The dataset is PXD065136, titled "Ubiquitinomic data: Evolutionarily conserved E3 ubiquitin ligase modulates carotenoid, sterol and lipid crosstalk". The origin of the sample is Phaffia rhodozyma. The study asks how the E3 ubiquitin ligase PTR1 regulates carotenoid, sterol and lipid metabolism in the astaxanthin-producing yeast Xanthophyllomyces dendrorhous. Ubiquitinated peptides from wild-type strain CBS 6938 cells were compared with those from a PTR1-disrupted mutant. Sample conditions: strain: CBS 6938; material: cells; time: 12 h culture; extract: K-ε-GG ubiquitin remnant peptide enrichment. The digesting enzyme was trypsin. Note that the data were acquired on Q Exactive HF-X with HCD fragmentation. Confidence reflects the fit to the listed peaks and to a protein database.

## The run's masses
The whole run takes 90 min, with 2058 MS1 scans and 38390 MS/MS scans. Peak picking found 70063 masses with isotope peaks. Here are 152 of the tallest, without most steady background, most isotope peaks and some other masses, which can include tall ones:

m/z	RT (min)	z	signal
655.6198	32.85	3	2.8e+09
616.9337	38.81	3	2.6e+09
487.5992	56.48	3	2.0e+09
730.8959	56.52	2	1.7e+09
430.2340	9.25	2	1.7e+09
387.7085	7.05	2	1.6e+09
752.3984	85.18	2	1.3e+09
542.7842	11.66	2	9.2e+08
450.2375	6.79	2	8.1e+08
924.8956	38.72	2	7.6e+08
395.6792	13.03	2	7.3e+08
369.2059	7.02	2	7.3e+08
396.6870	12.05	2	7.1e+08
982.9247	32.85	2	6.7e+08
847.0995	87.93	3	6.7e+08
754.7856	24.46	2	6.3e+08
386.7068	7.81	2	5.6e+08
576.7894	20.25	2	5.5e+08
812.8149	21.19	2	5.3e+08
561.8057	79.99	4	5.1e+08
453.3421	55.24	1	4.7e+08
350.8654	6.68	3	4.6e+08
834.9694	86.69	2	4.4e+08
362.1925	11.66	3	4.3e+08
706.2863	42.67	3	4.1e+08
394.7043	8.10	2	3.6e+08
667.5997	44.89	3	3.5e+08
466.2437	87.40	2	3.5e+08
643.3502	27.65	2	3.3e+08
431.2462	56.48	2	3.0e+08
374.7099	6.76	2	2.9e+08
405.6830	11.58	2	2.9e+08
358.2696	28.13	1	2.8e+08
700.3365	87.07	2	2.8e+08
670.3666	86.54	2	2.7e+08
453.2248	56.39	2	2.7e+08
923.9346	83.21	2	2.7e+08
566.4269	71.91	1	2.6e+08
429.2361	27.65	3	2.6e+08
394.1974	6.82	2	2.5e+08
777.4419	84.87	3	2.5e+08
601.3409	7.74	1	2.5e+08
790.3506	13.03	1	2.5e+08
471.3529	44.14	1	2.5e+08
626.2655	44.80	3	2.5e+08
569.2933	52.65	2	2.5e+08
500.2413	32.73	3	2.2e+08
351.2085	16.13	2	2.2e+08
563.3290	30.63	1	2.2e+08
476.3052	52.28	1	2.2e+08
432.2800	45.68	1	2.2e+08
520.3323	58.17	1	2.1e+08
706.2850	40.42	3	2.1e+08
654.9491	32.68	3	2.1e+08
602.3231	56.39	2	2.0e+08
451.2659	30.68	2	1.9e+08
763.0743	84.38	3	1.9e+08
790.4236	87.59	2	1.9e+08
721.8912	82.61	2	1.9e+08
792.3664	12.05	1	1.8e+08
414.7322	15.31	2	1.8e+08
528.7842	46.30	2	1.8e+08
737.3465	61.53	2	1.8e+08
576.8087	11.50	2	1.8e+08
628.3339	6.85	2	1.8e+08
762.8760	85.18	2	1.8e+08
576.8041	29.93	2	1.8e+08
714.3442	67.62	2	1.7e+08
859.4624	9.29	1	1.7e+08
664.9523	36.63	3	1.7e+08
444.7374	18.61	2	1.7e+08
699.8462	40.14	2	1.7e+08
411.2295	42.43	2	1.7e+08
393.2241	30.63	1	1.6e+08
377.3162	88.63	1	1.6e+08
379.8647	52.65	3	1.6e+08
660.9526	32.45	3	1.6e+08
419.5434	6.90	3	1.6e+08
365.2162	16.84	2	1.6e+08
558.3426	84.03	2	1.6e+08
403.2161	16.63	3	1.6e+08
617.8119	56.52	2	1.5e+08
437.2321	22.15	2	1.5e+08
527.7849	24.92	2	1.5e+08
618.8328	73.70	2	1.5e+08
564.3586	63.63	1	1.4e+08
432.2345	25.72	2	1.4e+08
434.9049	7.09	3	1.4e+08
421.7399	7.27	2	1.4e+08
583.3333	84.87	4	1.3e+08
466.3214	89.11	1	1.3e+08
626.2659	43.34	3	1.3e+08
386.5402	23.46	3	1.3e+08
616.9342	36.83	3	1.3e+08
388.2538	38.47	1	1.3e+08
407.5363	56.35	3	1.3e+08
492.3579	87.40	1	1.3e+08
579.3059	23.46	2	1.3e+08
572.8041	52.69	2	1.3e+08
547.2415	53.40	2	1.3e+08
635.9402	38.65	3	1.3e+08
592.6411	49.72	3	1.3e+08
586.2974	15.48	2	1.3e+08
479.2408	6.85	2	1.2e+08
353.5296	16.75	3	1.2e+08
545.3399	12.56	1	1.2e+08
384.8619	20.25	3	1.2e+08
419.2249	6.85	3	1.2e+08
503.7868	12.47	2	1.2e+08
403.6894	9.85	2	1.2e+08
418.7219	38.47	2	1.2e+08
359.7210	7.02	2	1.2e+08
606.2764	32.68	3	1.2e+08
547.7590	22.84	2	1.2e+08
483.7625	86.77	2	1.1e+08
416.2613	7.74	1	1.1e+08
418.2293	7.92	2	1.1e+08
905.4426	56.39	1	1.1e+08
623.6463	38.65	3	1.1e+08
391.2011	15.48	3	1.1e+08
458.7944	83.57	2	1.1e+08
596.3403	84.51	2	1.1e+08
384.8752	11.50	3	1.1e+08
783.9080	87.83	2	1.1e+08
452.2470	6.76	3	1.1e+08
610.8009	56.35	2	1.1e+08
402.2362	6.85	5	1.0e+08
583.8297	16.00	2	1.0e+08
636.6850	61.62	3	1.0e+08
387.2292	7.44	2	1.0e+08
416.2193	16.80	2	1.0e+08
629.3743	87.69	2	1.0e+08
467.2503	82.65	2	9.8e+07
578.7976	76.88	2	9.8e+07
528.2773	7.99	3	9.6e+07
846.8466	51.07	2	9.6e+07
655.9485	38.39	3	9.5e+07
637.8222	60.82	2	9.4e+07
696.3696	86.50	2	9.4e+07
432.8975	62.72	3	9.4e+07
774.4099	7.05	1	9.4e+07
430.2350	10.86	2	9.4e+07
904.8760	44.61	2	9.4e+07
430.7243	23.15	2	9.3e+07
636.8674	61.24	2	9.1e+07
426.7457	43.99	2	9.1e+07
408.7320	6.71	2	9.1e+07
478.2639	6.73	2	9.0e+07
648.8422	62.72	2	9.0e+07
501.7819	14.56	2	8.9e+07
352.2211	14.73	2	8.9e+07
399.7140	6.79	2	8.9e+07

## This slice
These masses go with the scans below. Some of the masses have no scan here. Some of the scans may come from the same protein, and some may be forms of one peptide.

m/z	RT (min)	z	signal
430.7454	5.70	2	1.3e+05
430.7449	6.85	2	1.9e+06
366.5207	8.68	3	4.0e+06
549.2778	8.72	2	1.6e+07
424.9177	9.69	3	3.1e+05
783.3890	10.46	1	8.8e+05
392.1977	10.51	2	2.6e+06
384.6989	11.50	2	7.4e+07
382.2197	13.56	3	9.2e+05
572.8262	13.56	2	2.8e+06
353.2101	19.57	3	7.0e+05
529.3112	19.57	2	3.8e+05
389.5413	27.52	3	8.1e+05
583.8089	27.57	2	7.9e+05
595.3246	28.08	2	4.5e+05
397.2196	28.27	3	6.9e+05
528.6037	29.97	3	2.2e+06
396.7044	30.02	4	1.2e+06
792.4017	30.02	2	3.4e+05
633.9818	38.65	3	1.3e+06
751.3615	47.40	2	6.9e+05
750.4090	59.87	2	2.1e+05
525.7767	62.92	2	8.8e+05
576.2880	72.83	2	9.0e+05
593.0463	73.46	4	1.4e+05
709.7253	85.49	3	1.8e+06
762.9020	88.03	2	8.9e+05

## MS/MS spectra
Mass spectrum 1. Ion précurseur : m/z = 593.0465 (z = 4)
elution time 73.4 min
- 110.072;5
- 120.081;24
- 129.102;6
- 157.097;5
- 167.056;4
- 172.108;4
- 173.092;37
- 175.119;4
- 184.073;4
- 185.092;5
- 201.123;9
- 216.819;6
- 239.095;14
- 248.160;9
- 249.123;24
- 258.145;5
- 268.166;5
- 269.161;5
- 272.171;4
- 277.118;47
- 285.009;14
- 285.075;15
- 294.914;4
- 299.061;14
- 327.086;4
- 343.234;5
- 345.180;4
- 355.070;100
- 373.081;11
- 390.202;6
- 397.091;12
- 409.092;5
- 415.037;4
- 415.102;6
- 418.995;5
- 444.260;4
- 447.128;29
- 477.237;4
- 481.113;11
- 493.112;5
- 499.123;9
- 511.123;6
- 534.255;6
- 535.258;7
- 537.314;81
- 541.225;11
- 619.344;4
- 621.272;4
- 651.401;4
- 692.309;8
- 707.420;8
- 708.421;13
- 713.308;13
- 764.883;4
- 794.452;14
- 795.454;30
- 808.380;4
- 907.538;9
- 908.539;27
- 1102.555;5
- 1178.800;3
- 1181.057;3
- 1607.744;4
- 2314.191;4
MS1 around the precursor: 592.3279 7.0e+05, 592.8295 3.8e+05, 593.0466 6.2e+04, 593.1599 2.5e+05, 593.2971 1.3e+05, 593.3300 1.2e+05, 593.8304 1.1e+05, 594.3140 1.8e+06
Suggested sequence: SPDLDAK[GG]AAFHPSLLAEEDTK, 0.90
Protein: Predicted hydrolase related to dienelactone hydrolase (A0A0F7SFI6, Phaffia rhodozyma)
Fragment matches:
248.160: y2 +TK
621.272: y5 +EED
692.309: y6 +A
1102.555: y10
764.883: y14 2+
185.092: b2 +SP
129.102: y1-H2O
345.180: y3-H2O
173.092: y3-H2O 2+
157.097: a2
110.072: imm(H)
120.081: imm(F)

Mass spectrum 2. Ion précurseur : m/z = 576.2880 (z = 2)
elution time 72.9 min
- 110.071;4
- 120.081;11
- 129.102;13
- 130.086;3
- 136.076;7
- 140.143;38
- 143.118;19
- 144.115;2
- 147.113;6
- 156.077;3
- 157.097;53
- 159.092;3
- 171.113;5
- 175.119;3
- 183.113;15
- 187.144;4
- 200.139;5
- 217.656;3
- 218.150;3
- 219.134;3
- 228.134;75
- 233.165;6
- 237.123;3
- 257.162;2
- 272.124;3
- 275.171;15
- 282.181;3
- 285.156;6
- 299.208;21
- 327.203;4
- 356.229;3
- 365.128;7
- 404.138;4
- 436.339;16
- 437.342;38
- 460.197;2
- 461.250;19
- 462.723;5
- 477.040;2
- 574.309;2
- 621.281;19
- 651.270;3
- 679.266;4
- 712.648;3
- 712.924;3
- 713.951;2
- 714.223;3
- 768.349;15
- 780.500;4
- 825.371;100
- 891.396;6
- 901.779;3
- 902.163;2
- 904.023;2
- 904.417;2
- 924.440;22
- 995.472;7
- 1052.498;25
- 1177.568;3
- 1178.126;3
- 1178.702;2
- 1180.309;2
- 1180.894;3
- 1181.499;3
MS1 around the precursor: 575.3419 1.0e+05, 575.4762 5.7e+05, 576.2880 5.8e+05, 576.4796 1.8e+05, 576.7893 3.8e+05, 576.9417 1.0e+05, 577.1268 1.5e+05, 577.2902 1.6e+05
Suggested sequence: VGAVGFC[Carbamidomethyl]WGAK, 0.99
Protein: Predicted hydrolase related to dienelactone hydrolase (A0A0F7SFI6, Phaffia rhodozyma)
Fragment matches:
147.113: y1 +K
218.150: y2 +A
275.171: y3 +G
461.250: y4 +W
621.281: y5 +C[Carbamidomethyl]
768.349: y6 +F
825.371: y7 +G
924.440: y8 +V
462.723: y8 2+
995.472: y9 +A
1052.498: y10 +G
157.097: b2 +VG
228.134: b3 +A
327.203: b4 +V
130.086: y1-NH3
257.162: y3-H2O
129.102: a2
200.139: a3
299.208: a4
143.118: internal AV-CO
171.113: internal AV
285.156: internal GAVG
365.128: internal GFC[Carbamidomethyl]
404.138: internal C[Carbamidomethyl]WG
120.081: imm(F)
159.092: imm(W)

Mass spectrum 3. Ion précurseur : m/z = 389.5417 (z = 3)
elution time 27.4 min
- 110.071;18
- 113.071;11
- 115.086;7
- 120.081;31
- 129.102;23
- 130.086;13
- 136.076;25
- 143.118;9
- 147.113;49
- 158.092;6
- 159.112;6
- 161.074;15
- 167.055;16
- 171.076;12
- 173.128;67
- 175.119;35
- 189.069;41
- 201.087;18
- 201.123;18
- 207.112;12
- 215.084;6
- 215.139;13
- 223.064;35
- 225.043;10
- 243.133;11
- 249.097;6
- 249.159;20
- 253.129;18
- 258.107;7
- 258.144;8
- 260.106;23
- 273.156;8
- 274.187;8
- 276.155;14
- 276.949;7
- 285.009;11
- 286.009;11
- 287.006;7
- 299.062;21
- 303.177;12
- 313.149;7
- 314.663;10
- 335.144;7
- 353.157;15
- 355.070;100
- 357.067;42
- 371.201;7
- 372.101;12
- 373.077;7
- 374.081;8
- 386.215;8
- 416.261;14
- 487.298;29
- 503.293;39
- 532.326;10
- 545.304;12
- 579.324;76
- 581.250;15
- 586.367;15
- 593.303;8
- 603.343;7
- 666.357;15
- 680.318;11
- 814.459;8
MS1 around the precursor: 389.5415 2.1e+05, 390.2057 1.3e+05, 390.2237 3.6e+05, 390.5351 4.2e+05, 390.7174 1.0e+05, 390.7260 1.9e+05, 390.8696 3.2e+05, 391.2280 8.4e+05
Suggested sequence: SQHPMVVNVR, 0.90
Protein: Ubiquitin carboxyl-terminal hydrolase 14 (A0A0F7SP68, Phaffia rhodozyma)
Fragment matches:
175.119: y1 +R
274.187: y2 +V
487.298: y4 +VN
586.367: y5 +V
814.459: y7 +PM
353.157: b3 +SQH
581.250: b5 +PM
680.318: b6 +V
158.092: y1-NH3
371.201: y3-NH3
335.144: b3-H2O
110.071: imm(H)

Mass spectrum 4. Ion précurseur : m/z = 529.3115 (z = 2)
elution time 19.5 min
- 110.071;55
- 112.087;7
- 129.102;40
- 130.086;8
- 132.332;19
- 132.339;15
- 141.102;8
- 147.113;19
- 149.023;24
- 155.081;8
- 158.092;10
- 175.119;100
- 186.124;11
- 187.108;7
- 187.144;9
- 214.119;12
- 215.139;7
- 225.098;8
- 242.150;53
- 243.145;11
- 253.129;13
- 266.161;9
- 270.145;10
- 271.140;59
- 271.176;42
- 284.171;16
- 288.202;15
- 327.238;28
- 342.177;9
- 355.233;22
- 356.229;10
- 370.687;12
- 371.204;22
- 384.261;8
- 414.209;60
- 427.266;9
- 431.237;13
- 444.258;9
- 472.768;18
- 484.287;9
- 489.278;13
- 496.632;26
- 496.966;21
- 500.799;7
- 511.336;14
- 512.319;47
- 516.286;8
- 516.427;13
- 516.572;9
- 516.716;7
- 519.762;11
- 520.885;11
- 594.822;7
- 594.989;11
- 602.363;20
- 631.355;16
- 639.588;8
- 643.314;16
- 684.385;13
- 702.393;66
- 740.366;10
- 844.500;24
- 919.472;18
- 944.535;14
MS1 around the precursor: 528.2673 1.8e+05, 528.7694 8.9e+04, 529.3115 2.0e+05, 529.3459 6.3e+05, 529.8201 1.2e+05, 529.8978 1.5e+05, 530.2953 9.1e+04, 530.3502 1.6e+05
Suggested sequence: LK[GG]AFISHK, 0.99
Protein: Ubiquitin carboxyl-terminal hydrolase 14 (A0A0F7SP68, Phaffia rhodozyma)
Fragment matches:
147.113: y1 +K
284.171: y2 +H
371.204: y3 +S
484.287: y4 +I
631.355: y5 +F
702.393: y6 +A
944.535: y7 +K[GG]
472.768: y7 2+
356.229: b2 +LK[GG]
427.266: b3 +A
129.102: y1-H2O
130.086: y1-NH3
266.161: y2-H2O
684.385: y6-H2O
110.071: imm(H)

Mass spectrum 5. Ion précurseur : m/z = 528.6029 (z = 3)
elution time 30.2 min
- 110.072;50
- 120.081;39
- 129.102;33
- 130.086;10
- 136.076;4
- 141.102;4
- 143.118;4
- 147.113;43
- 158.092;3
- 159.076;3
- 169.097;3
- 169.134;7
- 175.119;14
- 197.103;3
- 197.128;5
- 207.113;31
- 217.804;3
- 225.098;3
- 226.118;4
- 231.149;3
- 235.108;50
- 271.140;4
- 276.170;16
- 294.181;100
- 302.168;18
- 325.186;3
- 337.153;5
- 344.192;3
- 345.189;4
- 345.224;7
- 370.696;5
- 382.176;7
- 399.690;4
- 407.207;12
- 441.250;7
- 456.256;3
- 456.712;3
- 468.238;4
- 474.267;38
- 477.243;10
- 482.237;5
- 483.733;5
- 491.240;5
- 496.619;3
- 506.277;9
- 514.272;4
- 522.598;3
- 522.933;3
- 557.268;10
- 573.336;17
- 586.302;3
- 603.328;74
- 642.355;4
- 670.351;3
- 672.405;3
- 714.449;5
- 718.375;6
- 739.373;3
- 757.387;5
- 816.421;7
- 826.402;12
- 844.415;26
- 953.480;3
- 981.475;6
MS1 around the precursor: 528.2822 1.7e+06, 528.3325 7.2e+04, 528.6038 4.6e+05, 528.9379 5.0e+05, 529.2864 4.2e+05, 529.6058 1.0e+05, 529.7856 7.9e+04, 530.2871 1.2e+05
Suggested sequence: TSRPDLSSHPVMTR, 0.99
Protein: Disrupter of silencing SAS10 (A0A0F7SM45, Phaffia rhodozyma)
Fragment matches:
175.119: y1 +R
407.207: y3 +MT
506.277: y4 +V
603.328: y5 +P
302.168: y5 2+
370.696: y6 2+ +H
514.272: y9 2+ +LSS
345.189: b3 +TSR
557.268: b5 +PD
670.351: b6 +L
757.387: b7 +S
844.415: b8 +S
981.475: b9 +H
491.240: b9 2+
158.092: y1-NH3
586.302: y5-NH3
739.373: b7-H2O
826.402: b8-H2O
482.237: b9-H2O 2+
642.355: a6
816.421: a8
953.480: a9
522.598: prec-H2O 3+
522.933: prec-NH3 3+
110.072: imm(H)

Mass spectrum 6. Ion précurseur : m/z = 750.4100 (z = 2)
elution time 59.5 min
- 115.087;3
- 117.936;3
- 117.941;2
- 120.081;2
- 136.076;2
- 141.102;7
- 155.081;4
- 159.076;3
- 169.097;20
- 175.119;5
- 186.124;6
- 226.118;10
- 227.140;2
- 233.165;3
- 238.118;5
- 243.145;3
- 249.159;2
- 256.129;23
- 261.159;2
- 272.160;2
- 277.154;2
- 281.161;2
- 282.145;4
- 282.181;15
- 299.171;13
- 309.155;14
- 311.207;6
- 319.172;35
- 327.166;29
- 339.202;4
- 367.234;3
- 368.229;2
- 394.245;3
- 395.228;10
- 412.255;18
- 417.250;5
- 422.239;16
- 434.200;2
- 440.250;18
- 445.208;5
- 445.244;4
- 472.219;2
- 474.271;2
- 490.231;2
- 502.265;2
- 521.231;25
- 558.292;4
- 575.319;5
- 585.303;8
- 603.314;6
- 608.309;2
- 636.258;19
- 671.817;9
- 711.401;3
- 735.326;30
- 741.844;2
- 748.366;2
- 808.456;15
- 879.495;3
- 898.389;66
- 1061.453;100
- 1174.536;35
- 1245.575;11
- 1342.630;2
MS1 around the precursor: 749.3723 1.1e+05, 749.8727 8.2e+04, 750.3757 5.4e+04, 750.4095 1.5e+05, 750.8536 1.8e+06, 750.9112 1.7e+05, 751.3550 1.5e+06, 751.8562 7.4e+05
Suggested sequence: LFSTTAAPPPQIEK, 0.90
Protein: Predicted hydrolase related to dienelactone hydrolase (A0A0F7SFI6, Phaffia rhodozyma)
Fragment matches:
711.401: y6
808.456: y7 +P
879.495: y8 +A
440.250: y8 2+
261.159: b2 +LF
603.314: b6-H2O
233.165: a2
120.081: imm(F)
Another precursor seems to contribute: TGPALYYVDSDGSR (2+), giving b2 159.076, y1 175.119, b3 256.129, y3 319.172, b4 327.166, y4 434.200, y5 521.231, y6 636.258, y7 735.326, y8 898.389, y9 1061.453, y10 1174.536, y11 1245.575, y12 1342.630

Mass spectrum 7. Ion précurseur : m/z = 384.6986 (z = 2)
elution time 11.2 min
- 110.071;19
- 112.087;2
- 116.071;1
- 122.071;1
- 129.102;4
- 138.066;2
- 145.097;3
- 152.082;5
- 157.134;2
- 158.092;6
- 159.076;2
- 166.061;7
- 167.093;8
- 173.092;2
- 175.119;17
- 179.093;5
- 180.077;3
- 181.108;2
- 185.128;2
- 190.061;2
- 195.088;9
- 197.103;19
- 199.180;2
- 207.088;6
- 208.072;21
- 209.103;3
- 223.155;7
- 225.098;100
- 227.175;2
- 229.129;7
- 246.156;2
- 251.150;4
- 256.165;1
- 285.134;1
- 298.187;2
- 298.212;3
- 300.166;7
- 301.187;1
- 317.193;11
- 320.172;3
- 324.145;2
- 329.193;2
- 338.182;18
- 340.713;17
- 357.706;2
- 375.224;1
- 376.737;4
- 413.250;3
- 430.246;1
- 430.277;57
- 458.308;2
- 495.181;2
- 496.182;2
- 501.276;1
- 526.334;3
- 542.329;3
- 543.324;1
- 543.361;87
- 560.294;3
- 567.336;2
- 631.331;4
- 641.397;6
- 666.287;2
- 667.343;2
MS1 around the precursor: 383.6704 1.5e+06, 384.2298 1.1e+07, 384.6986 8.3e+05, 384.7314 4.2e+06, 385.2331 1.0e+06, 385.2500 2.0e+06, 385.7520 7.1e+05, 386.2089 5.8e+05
Suggested sequence: HGWAAAR, 0.70
Protein: Predicted hydrolase related to dienelactone hydrolase (A0A0F7SFI6, Phaffia rhodozyma), if the peptide is right
Fragment matches:
175.119: y1 +R
246.156: y2 +A
317.193: y3 +A
631.331: y6 +GWA
195.088: b2 +HG
158.092: y1-NH3
229.129: y2-NH3
300.166: y3-NH3
167.093: a2
110.071: imm(H)
112.087: imm(R-NH3)
Another precursor seems to contribute: KVQLGPK (2+), giving y3 301.187, b5 526.334, y5 542.329, y6 641.397

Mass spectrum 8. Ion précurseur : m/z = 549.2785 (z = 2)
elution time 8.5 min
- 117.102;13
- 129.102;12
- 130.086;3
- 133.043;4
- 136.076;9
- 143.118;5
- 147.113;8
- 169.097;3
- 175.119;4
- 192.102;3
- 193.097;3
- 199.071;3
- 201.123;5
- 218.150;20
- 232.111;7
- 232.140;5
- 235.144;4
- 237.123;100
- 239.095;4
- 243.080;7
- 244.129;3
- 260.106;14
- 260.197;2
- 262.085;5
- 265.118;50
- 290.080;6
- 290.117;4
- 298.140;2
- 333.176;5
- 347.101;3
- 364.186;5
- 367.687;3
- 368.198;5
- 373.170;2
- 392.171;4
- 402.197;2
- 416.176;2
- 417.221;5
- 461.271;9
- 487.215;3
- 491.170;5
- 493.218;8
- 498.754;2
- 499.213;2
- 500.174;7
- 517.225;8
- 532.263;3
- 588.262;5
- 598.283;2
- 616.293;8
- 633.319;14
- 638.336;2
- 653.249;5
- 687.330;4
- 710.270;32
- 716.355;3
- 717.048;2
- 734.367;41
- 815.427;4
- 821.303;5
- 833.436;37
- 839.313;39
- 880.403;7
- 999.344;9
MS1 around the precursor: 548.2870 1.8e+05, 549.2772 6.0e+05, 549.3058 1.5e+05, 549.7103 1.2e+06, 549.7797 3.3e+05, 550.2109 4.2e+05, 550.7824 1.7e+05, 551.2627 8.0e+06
Suggested sequence: TYVTGDKDAK, 0.99
Protein: Predicted hydrolase related to dienelactone hydrolase (A0A0F7SFI6, Phaffia rhodozyma)
Fragment matches:
147.113: y1 +K
218.150: y2 +A
333.176: y3 +D
461.271: y4 +K
633.319: y6 +GD
734.367: y7 +T
367.687: y7 2+
833.436: y8 +V
417.221: y8 2+
498.754: y9 2+ +Y
265.118: b2 +TY
364.186: b3 +V
880.403: b8
129.102: y1-H2O
130.086: y1-NH3
201.123: y2-NH3
616.293: y6-NH3
716.355: y7-H2O
815.427: y8-H2O
237.123: a2
244.129: internal DK
373.170: internal VTGD
402.197: internal TGDK
416.176: internal GDKD
136.076: imm(Y)
Another precursor seems to contribute: VC[Carbamidomethyl]EGC[Carbamidomethyl]TC[Carbamidomethyl]GR (2+), giving y1 175.119, y2 232.140, b2 260.106, y3 392.171, y4 493.218, y5 653.249, y6 710.270, y7 839.313, y8 999.344

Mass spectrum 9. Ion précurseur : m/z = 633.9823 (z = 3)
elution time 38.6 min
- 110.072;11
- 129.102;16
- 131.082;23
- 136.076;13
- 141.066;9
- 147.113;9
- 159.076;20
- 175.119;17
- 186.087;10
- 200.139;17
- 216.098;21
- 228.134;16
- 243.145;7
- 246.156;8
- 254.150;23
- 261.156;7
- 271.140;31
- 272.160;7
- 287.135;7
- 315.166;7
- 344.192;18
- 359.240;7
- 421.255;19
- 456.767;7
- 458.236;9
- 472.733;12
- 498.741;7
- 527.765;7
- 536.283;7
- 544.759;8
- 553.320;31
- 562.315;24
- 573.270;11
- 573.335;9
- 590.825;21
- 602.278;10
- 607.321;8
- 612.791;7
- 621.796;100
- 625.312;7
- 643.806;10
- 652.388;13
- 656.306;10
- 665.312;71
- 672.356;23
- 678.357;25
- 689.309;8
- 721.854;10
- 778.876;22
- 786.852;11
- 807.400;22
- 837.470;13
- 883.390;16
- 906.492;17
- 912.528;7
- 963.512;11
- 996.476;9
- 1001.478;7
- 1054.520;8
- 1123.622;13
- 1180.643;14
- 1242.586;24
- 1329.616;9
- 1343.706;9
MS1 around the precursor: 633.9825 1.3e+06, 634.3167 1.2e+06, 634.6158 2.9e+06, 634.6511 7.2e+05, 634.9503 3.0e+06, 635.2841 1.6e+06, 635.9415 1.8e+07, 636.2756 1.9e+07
Suggested sequence: TK[GG]NISPGSGHEAADVFR, 0.99
Protein: Ubiquitin carboxyl-terminal hydrolase 14 (A0A0F7SP68, Phaffia rhodozyma)
Fragment matches:
175.119: y1 +R
421.255: y3 +VF
536.283: y4 +D
607.321: y5 +A
678.357: y6 +A
807.400: y7 +E
472.733: y8 2+ +H
1001.478: y9 +G
544.759: y10 2+ +S
573.270: y11 2+ +G
1242.586: y12 +P
621.796: y12 2+
1329.616: y13 +S
665.312: y13 2+
721.854: y14 2+ +I
778.876: y15 2+ +N
344.192: b2 +TK[GG]
458.236: b3 +N
612.791: y12-H2O 2+
656.306: y13-H2O 2+
200.139: internal NI-CO
228.134: internal NI
315.166: internal NIS
110.072: imm(H)

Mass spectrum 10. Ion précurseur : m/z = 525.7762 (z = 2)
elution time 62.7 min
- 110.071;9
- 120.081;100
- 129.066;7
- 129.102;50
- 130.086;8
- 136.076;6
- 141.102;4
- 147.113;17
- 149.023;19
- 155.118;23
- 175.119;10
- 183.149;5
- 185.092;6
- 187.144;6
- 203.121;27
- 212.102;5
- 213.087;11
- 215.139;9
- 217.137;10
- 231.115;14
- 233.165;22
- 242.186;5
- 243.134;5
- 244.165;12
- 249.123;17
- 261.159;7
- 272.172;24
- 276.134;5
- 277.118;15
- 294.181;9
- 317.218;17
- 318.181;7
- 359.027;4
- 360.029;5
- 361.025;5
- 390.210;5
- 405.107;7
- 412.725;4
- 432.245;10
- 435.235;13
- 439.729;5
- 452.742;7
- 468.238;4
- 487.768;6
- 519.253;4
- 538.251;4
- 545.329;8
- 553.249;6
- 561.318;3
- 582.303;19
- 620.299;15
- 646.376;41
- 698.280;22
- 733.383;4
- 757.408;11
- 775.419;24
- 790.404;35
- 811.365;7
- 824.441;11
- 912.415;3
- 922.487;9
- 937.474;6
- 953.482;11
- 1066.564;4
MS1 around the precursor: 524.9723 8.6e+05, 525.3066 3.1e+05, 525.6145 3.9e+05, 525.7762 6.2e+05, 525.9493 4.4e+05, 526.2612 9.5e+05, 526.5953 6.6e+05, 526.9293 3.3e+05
Suggested sequence: GAFETIDGIK, 0.99
Protein: Predicted hydrolase related to dienelactone hydrolase (A0A0F7SFI6, Phaffia rhodozyma)
Fragment matches:
147.113: y1 +K
317.218: y3 +GI
432.245: y4 +D
545.329: y5 +I
646.376: y6 +T
775.419: y7 +E
922.487: y8 +F
129.066: b2 +GA
276.134: b3 +F
129.102: y1-H2O
130.086: y1-NH3
242.186: y2-H2O
757.408: y7-H2O
452.742: y8-H2O 2+
120.081: imm(F)

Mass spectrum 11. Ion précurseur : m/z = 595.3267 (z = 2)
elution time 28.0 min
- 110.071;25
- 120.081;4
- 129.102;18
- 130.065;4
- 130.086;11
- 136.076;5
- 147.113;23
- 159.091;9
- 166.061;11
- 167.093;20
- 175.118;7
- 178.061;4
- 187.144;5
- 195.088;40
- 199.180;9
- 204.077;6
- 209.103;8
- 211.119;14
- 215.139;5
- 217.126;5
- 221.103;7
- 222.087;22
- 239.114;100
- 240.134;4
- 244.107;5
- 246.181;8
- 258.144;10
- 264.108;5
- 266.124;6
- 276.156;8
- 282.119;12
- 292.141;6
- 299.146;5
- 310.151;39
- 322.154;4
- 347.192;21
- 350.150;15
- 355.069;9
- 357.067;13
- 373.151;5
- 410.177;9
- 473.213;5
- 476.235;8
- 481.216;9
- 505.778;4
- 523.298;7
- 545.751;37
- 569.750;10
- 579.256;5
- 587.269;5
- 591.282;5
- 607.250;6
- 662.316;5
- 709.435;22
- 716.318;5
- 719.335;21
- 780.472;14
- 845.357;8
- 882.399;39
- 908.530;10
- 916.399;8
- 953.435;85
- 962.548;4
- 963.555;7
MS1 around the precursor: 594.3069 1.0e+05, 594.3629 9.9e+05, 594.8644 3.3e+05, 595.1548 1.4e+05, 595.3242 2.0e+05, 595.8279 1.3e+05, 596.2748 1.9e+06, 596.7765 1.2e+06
Suggested sequence: SGHQAPPNLIR, 0.90
Protein: WD repeat protein (A0A0F7SH90, Phaffia rhodozyma)
Fragment matches:
175.118: y1 +R
709.435: y6
780.472: y7 +A
908.530: y8 +Q
523.298: y9 2+ +H
282.119: b3 +SGH
410.177: b4 +Q
481.216: b5 +A
264.108: b3-H2O
110.071: imm(H)

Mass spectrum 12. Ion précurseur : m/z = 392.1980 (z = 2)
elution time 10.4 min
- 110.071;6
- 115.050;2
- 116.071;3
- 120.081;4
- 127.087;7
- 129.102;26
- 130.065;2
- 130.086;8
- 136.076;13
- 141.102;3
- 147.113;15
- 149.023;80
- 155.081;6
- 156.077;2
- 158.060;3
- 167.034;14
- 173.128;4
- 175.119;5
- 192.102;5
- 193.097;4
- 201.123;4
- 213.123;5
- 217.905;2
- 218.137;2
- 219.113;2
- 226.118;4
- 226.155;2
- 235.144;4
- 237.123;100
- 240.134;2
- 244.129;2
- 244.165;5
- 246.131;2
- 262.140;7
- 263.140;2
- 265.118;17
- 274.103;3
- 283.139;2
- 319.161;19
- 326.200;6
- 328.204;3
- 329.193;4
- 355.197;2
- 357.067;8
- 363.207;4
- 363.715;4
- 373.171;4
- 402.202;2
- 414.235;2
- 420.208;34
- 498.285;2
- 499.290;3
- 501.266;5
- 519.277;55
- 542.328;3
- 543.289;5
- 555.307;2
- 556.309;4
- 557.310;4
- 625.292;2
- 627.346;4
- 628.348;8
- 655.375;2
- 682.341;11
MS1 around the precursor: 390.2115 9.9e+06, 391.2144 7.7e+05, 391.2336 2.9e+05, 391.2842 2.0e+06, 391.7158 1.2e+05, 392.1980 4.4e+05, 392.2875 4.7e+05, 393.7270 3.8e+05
Against scan 8, this peptide measures about 314.16 Da lighter. Recurring here: scan 8's b2 and y1. Moved by the same mass: that scan's y6 to 319.161 (y3 here), y7 to 420.208 (y4 here), y8 to 519.277 (y5 here).
Suggested sequence: TYVTGDK, 0.99
Protein: Predicted hydrolase related to dienelactone hydrolase (A0A0F7SFI6, Phaffia rhodozyma)
Fragment matches:
147.113: y1 +K
262.140: y2 +D
319.161: y3 +G
420.208: y4 +T
519.277: y5 +V
682.341: y6 +Y
265.118: b2 +TY
129.102: y1-H2O
130.086: y1-NH3
244.129: y2-H2O
402.202: y4-H2O
501.266: y5-H2O
237.123: a2
173.128: internal VT-CO
201.123: internal VT
235.144: internal YV-CO
263.140: internal YV
274.103: internal TGD
373.171: internal VTGD
136.076: imm(Y)

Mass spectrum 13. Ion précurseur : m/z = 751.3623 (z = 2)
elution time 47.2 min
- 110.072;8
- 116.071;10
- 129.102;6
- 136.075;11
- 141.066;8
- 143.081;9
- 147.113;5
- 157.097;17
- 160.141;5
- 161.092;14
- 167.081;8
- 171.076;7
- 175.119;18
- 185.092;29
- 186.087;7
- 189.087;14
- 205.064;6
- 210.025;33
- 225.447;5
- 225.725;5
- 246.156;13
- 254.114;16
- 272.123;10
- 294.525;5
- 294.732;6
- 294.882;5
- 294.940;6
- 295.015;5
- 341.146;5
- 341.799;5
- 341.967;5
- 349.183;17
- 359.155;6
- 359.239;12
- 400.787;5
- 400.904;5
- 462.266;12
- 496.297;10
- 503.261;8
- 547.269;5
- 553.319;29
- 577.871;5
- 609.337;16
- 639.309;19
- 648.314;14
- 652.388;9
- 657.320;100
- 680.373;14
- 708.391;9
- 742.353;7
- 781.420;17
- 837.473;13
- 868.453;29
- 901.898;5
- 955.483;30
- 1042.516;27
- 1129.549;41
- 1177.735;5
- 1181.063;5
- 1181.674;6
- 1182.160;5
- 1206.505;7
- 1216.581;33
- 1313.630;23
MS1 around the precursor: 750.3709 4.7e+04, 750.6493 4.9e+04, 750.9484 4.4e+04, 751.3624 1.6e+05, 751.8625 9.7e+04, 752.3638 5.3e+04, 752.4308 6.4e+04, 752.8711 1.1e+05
Suggested sequence: STPSSSSSTAFLSSR, 0.99
Protein: Disrupter of silencing SAS10 (A0A0F7SM45, Phaffia rhodozyma)
Fragment matches:
175.119: y1 +R
349.183: y3 +SS
462.266: y4 +L
609.337: y5 +F
680.373: y6 +A
781.420: y7 +T
868.453: y8 +S
955.483: y9 +S
1042.516: y10 +S
1129.549: y11 +S
1216.581: y12 +S
1313.630: y13 +P
657.320: y13 2+
189.087: b2 +ST
648.314: y13-H2O 2+
171.076: b2-H2O
161.092: a2
742.353: prec-H2O 2+
157.097: internal PS-CO
167.081: internal PS-H2O
185.092: internal PS
254.114: internal PSS-H2O
272.123: internal PSS
359.155: internal PSSS

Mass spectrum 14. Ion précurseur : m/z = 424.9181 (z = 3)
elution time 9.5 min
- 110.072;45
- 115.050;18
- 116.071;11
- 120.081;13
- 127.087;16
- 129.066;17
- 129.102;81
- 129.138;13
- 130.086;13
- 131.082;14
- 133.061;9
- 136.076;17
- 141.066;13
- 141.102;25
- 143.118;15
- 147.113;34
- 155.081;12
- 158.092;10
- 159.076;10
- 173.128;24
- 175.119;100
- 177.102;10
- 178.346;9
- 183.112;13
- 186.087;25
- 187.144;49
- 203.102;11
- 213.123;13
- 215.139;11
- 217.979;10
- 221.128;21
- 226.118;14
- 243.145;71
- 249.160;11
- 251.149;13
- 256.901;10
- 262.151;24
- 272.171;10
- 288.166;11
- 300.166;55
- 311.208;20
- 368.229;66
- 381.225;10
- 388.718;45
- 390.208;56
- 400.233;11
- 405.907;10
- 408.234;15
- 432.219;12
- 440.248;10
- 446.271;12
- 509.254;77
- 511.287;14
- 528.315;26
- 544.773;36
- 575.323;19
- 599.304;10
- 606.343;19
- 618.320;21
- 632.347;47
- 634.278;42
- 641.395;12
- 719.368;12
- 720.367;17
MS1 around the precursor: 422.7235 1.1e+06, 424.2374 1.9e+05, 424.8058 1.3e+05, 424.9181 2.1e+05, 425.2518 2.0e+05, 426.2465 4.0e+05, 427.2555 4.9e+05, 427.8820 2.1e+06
Suggested sequence: KTVQALK[GG]QSR, 0.99
Protein: Ubiquitin carboxyl-terminal hydrolase 14 (A0A0F7SP68, Phaffia rhodozyma)
Fragment matches:
175.119: y1 +R
262.151: y2 +S
390.208: y3 +Q
632.347: y4 +K[GG]
528.315: b5
641.395: b6 +L
158.092: y1-NH3
213.123: b2-NH3
311.208: b3-H2O
440.248: b4-NH3
511.287: b5-NH3

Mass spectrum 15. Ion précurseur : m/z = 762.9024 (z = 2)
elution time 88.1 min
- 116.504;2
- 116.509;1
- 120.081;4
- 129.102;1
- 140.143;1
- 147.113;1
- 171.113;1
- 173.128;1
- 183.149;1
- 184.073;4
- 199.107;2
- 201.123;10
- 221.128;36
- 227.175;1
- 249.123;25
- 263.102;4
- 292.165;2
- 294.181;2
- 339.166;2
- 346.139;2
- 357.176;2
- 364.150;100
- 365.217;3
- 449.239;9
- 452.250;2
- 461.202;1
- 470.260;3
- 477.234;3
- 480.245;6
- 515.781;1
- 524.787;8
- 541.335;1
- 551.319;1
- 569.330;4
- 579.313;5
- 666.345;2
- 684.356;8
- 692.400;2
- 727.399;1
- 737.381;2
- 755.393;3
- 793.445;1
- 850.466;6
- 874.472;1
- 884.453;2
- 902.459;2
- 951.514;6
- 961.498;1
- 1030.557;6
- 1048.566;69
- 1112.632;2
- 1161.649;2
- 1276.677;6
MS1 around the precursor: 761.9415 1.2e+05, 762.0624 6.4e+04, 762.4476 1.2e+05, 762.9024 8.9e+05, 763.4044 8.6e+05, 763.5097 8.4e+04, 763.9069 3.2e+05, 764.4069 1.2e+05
Suggested sequence: TFDIPTGTLVDAFK, 0.99
Protein: WD repeat protein (A0A0F7SH90, Phaffia rhodozyma)
Fragment matches:
147.113: y1 +K
294.181: y2 +F
365.217: y3 +A
480.245: y4 +D
579.313: y5 +V
692.400: y6 +L
793.445: y7 +T
850.466: y8 +G
951.514: y9 +T
1048.566: y10 +P
524.787: y10 2+
1161.649: y11 +I
1276.677: y12 +D
249.123: b2 +TF
364.150: b3 +D
477.234: b4 +I
129.102: y1-H2O
1030.557: y10-H2O
515.781: y10-H2O 2+
346.139: b3-H2O
221.128: a2
449.239: a4
171.113: internal PT-CO
199.107: internal PT
263.102: internal FD
357.176: internal PTGT
470.260: internal PTGTL
569.330: internal PTGTLV
120.081: imm(F)

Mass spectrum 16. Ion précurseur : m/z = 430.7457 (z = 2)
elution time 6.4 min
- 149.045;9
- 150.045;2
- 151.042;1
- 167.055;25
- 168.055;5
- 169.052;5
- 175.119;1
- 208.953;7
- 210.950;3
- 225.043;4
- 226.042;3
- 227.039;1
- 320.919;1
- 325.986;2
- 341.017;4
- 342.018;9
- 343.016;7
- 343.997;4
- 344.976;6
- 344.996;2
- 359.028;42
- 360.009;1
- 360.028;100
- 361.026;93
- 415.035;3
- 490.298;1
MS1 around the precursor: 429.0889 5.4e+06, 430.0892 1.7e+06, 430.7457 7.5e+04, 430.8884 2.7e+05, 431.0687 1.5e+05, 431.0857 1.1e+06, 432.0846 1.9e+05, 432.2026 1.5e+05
Suggested sequence: ADALKTK[GG], 0.35 / ADALK[GG]TK, 0.20
Protein: Ubiquitin carboxyl-terminal hydrolase 14 (A0A0F7SP68, Phaffia rhodozyma), if the peptide is right
Fragment matches for the first candidate:
490.298: y3 +KTK[GG]

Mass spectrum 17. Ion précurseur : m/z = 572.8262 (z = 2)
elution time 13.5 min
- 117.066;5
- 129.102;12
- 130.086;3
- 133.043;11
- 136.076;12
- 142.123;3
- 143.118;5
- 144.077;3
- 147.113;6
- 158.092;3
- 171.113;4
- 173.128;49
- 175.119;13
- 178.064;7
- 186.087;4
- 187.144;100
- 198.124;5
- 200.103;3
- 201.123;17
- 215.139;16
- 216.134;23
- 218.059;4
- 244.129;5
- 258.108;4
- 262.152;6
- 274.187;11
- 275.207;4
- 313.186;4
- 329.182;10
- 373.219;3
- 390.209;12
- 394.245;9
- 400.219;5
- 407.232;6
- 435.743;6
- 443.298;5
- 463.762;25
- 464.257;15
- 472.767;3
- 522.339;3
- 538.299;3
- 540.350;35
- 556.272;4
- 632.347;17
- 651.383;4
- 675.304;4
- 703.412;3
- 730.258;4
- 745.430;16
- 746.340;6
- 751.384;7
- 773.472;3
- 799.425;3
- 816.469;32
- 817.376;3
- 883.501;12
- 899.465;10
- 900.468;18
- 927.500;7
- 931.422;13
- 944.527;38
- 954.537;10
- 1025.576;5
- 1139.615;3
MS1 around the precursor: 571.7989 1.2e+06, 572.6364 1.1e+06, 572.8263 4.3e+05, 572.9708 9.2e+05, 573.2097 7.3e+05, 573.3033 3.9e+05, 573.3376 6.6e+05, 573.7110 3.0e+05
Relative to scan 14, this peptide measures about 128.09 Da lighter. Recurring here: that scan's y1, y2, y3 and y4. Moved by the same mass: that scan's b5 to 400.219 (b4 here).
Suggested sequence: TVQALK[GG]QSR, 0.99
Protein: Ubiquitin carboxyl-terminal hydrolase 14 (A0A0F7SP68, Phaffia rhodozyma)
Fragment matches:
175.119: y1 +R
262.152: y2 +S
390.209: y3 +Q
632.347: y4 +K[GG]
745.430: y5 +L
373.219: y5 2+
816.469: y6 +A
944.527: y7 +Q
472.767: y7 2+
201.123: b2 +TV
329.182: b3 +Q
400.219: b4 +A
883.501: b7 +LK[GG]Q
158.092: y1-NH3
927.500: y7-NH3
463.762: y7-H2O 2+
464.257: y7-NH3 2+
1025.576: y8-H2O
173.128: a2
200.103: internal QA
313.186: internal QAL
Another precursor seems to contribute: TLSSTSNAASQQPPAKK (3+), giving y1 147.113, b2 215.139, y2 275.207, y4 443.298, y5 540.350, y9 954.537, y11 1139.615

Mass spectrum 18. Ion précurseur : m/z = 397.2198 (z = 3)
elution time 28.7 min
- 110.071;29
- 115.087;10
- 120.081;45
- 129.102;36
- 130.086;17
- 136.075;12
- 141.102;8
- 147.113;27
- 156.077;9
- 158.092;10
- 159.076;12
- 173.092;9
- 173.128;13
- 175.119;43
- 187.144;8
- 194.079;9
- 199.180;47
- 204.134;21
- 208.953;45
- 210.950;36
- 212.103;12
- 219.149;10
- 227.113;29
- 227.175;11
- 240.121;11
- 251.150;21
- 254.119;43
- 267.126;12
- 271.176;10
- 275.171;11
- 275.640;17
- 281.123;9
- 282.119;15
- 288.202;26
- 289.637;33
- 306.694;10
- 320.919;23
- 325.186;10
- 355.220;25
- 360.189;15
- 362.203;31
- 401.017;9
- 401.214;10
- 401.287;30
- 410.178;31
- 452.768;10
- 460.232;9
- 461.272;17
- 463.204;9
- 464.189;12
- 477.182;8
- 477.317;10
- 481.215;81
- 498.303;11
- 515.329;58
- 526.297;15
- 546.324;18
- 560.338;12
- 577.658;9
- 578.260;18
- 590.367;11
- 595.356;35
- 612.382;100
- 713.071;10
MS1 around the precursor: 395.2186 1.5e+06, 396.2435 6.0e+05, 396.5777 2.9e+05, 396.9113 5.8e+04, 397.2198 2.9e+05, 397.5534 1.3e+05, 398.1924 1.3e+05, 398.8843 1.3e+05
Same neutral mass as scan 11, at another charge. Recurring here: that scan's b3, b4, b5 and y1.
Suggested sequence: SGHQAPPNLIR, 0.99
Protein: WD repeat protein (A0A0F7SH90, Phaffia rhodozyma)
Fragment matches:
175.119: y1 +R
288.202: y2 +I
401.287: y3 +L
515.329: y4 +N
612.382: y5 +P
306.694: y5 2+
355.220: y6 2+ +P
282.119: b3 +SGH
410.178: b4 +Q
481.215: b5 +A
289.637: b6 2+ +P
158.092: y1-NH3
271.176: y2-NH3
498.303: y4-NH3
595.356: y5-NH3
463.204: b5-H2O
464.189: b5-NH3
281.123: b6-NH3 2+
199.180: internal LI-CO
212.103: internal PN
227.175: internal LI
325.186: internal PNL
110.071: imm(H)

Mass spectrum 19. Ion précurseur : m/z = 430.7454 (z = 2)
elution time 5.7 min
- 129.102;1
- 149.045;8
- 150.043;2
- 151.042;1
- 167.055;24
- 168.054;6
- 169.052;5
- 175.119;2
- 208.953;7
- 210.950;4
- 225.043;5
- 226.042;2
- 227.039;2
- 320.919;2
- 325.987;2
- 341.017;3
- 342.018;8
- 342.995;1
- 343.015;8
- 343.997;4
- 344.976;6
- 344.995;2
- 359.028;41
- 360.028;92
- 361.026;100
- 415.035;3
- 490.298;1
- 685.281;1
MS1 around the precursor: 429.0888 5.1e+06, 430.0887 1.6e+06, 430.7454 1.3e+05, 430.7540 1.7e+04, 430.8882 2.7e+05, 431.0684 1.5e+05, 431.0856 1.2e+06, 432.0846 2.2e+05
Suggested sequence: ADALK[GG]TK, 0.35 / ADALKTK[GG], 0.25
Protein: Ubiquitin carboxyl-terminal hydrolase 14 (A0A0F7SP68, Phaffia rhodozyma), if the peptide is right
Fragment matches for the first candidate:
490.298: y3 +K[GG]TK
129.102: y1-H2O

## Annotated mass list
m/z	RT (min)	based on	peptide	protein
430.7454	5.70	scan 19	ADALK[GG]TK (only a guess)	Ubiquitin carboxyl-terminal hydrolase 14 (A0A0F7SP68), if the peptide is right
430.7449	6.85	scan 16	ADALKTK[GG] (only a guess)	Ubiquitin carboxyl-terminal hydrolase 14 (A0A0F7SP68), if the peptide is right
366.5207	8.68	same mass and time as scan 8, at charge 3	TYVTGDKDAK	Predicted hydrolase related to dienelactone hydrolase (A0A0F7SFI6)
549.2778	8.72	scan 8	TYVTGDKDAK	Predicted hydrolase related to dienelactone hydrolase (A0A0F7SFI6)
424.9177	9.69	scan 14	KTVQALK[GG]QSR	Ubiquitin carboxyl-terminal hydrolase 14 (A0A0F7SP68)
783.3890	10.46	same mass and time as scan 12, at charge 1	TYVTGDK	Predicted hydrolase related to dienelactone hydrolase (A0A0F7SFI6)
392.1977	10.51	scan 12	TYVTGDK	Predicted hydrolase related to dienelactone hydrolase (A0A0F7SFI6)
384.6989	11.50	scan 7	HGWAAAR (uncertain)	Predicted hydrolase related to dienelactone hydrolase (A0A0F7SFI6), if the peptide is right
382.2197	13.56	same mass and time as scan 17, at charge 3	TVQALK[GG]QSR	Ubiquitin carboxyl-terminal hydrolase 14 (A0A0F7SP68)
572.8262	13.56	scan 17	TVQALK[GG]QSR	Ubiquitin carboxyl-terminal hydrolase 14 (A0A0F7SP68)
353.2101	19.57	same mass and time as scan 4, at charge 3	LK[GG]AFISHK	Ubiquitin carboxyl-terminal hydrolase 14 (A0A0F7SP68)
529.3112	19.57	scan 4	LK[GG]AFISHK	Ubiquitin carboxyl-terminal hydrolase 14 (A0A0F7SP68)
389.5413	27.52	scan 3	SQHPMVVNVR	Ubiquitin carboxyl-terminal hydrolase 14 (A0A0F7SP68)
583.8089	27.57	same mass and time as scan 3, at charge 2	SQHPMVVNVR	Ubiquitin carboxyl-terminal hydrolase 14 (A0A0F7SP68)
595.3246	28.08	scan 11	SGHQAPPNLIR	WD repeat protein (A0A0F7SH90)
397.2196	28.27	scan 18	SGHQAPPNLIR	WD repeat protein (A0A0F7SH90)
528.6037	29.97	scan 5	TSRPDLSSHPVMTR	Disrupter of silencing SAS10 (A0A0F7SM45)
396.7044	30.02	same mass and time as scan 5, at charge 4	TSRPDLSSHPVMTR	Disrupter of silencing SAS10 (A0A0F7SM45)
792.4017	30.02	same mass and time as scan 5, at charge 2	TSRPDLSSHPVMTR	Disrupter of silencing SAS10 (A0A0F7SM45)
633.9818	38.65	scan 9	TK[GG]NISPGSGHEAADVFR	Ubiquitin carboxyl-terminal hydrolase 14 (A0A0F7SP68)
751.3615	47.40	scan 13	STPSSSSSTAFLSSR	Disrupter of silencing SAS10 (A0A0F7SM45)
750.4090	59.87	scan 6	LFSTTAAPPPQIEK	Predicted hydrolase related to dienelactone hydrolase (A0A0F7SFI6)
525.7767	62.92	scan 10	GAFETIDGIK	Predicted hydrolase related to dienelactone hydrolase (A0A0F7SFI6)
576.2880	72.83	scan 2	VGAVGFC[Carbamidomethyl]WGAK	Predicted hydrolase related to dienelactone hydrolase (A0A0F7SFI6)
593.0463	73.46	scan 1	SPDLDAK[GG]AAFHPSLLAEEDTK	Predicted hydrolase related to dienelactone hydrolase (A0A0F7SFI6)
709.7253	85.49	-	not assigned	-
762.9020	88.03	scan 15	TFDIPTGTLVDAFK	WD repeat protein (A0A0F7SH90)

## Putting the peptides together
- Scans 1, 2, 6, 8, 10 and 12: 6 peptides of Predicted hydrolase related to dienelactone hydrolase (A0A0F7SFI6, Phaffia rhodozyma). These scans cover residues 25-44, 106-119, 135-145 and 150-170 of its 248 residues. Scan 7 may belong here too.
- Scans 3, 4, 9, 14 and 17: 5 peptides of Ubiquitin carboxyl-terminal hydrolase 14 (A0A0F7SP68, Phaffia rhodozyma). These scans cover residues 67-76, 424-440, 511-520 and 727-734 of its 1468 residues. Scans 16 and 19 may belong here too.
- Scans 5 and 13: 2 peptides of Disrupter of silencing SAS10 (A0A0F7SM45, Phaffia rhodozyma). These scans cover residues 334-347 and 517-531 of its 761 residues.
- Scans 11, 15 and 18: 2 peptides of WD repeat protein (A0A0F7SH90, Phaffia rhodozyma). These scans cover residues 353-363 and 635-648 of its 949 residues.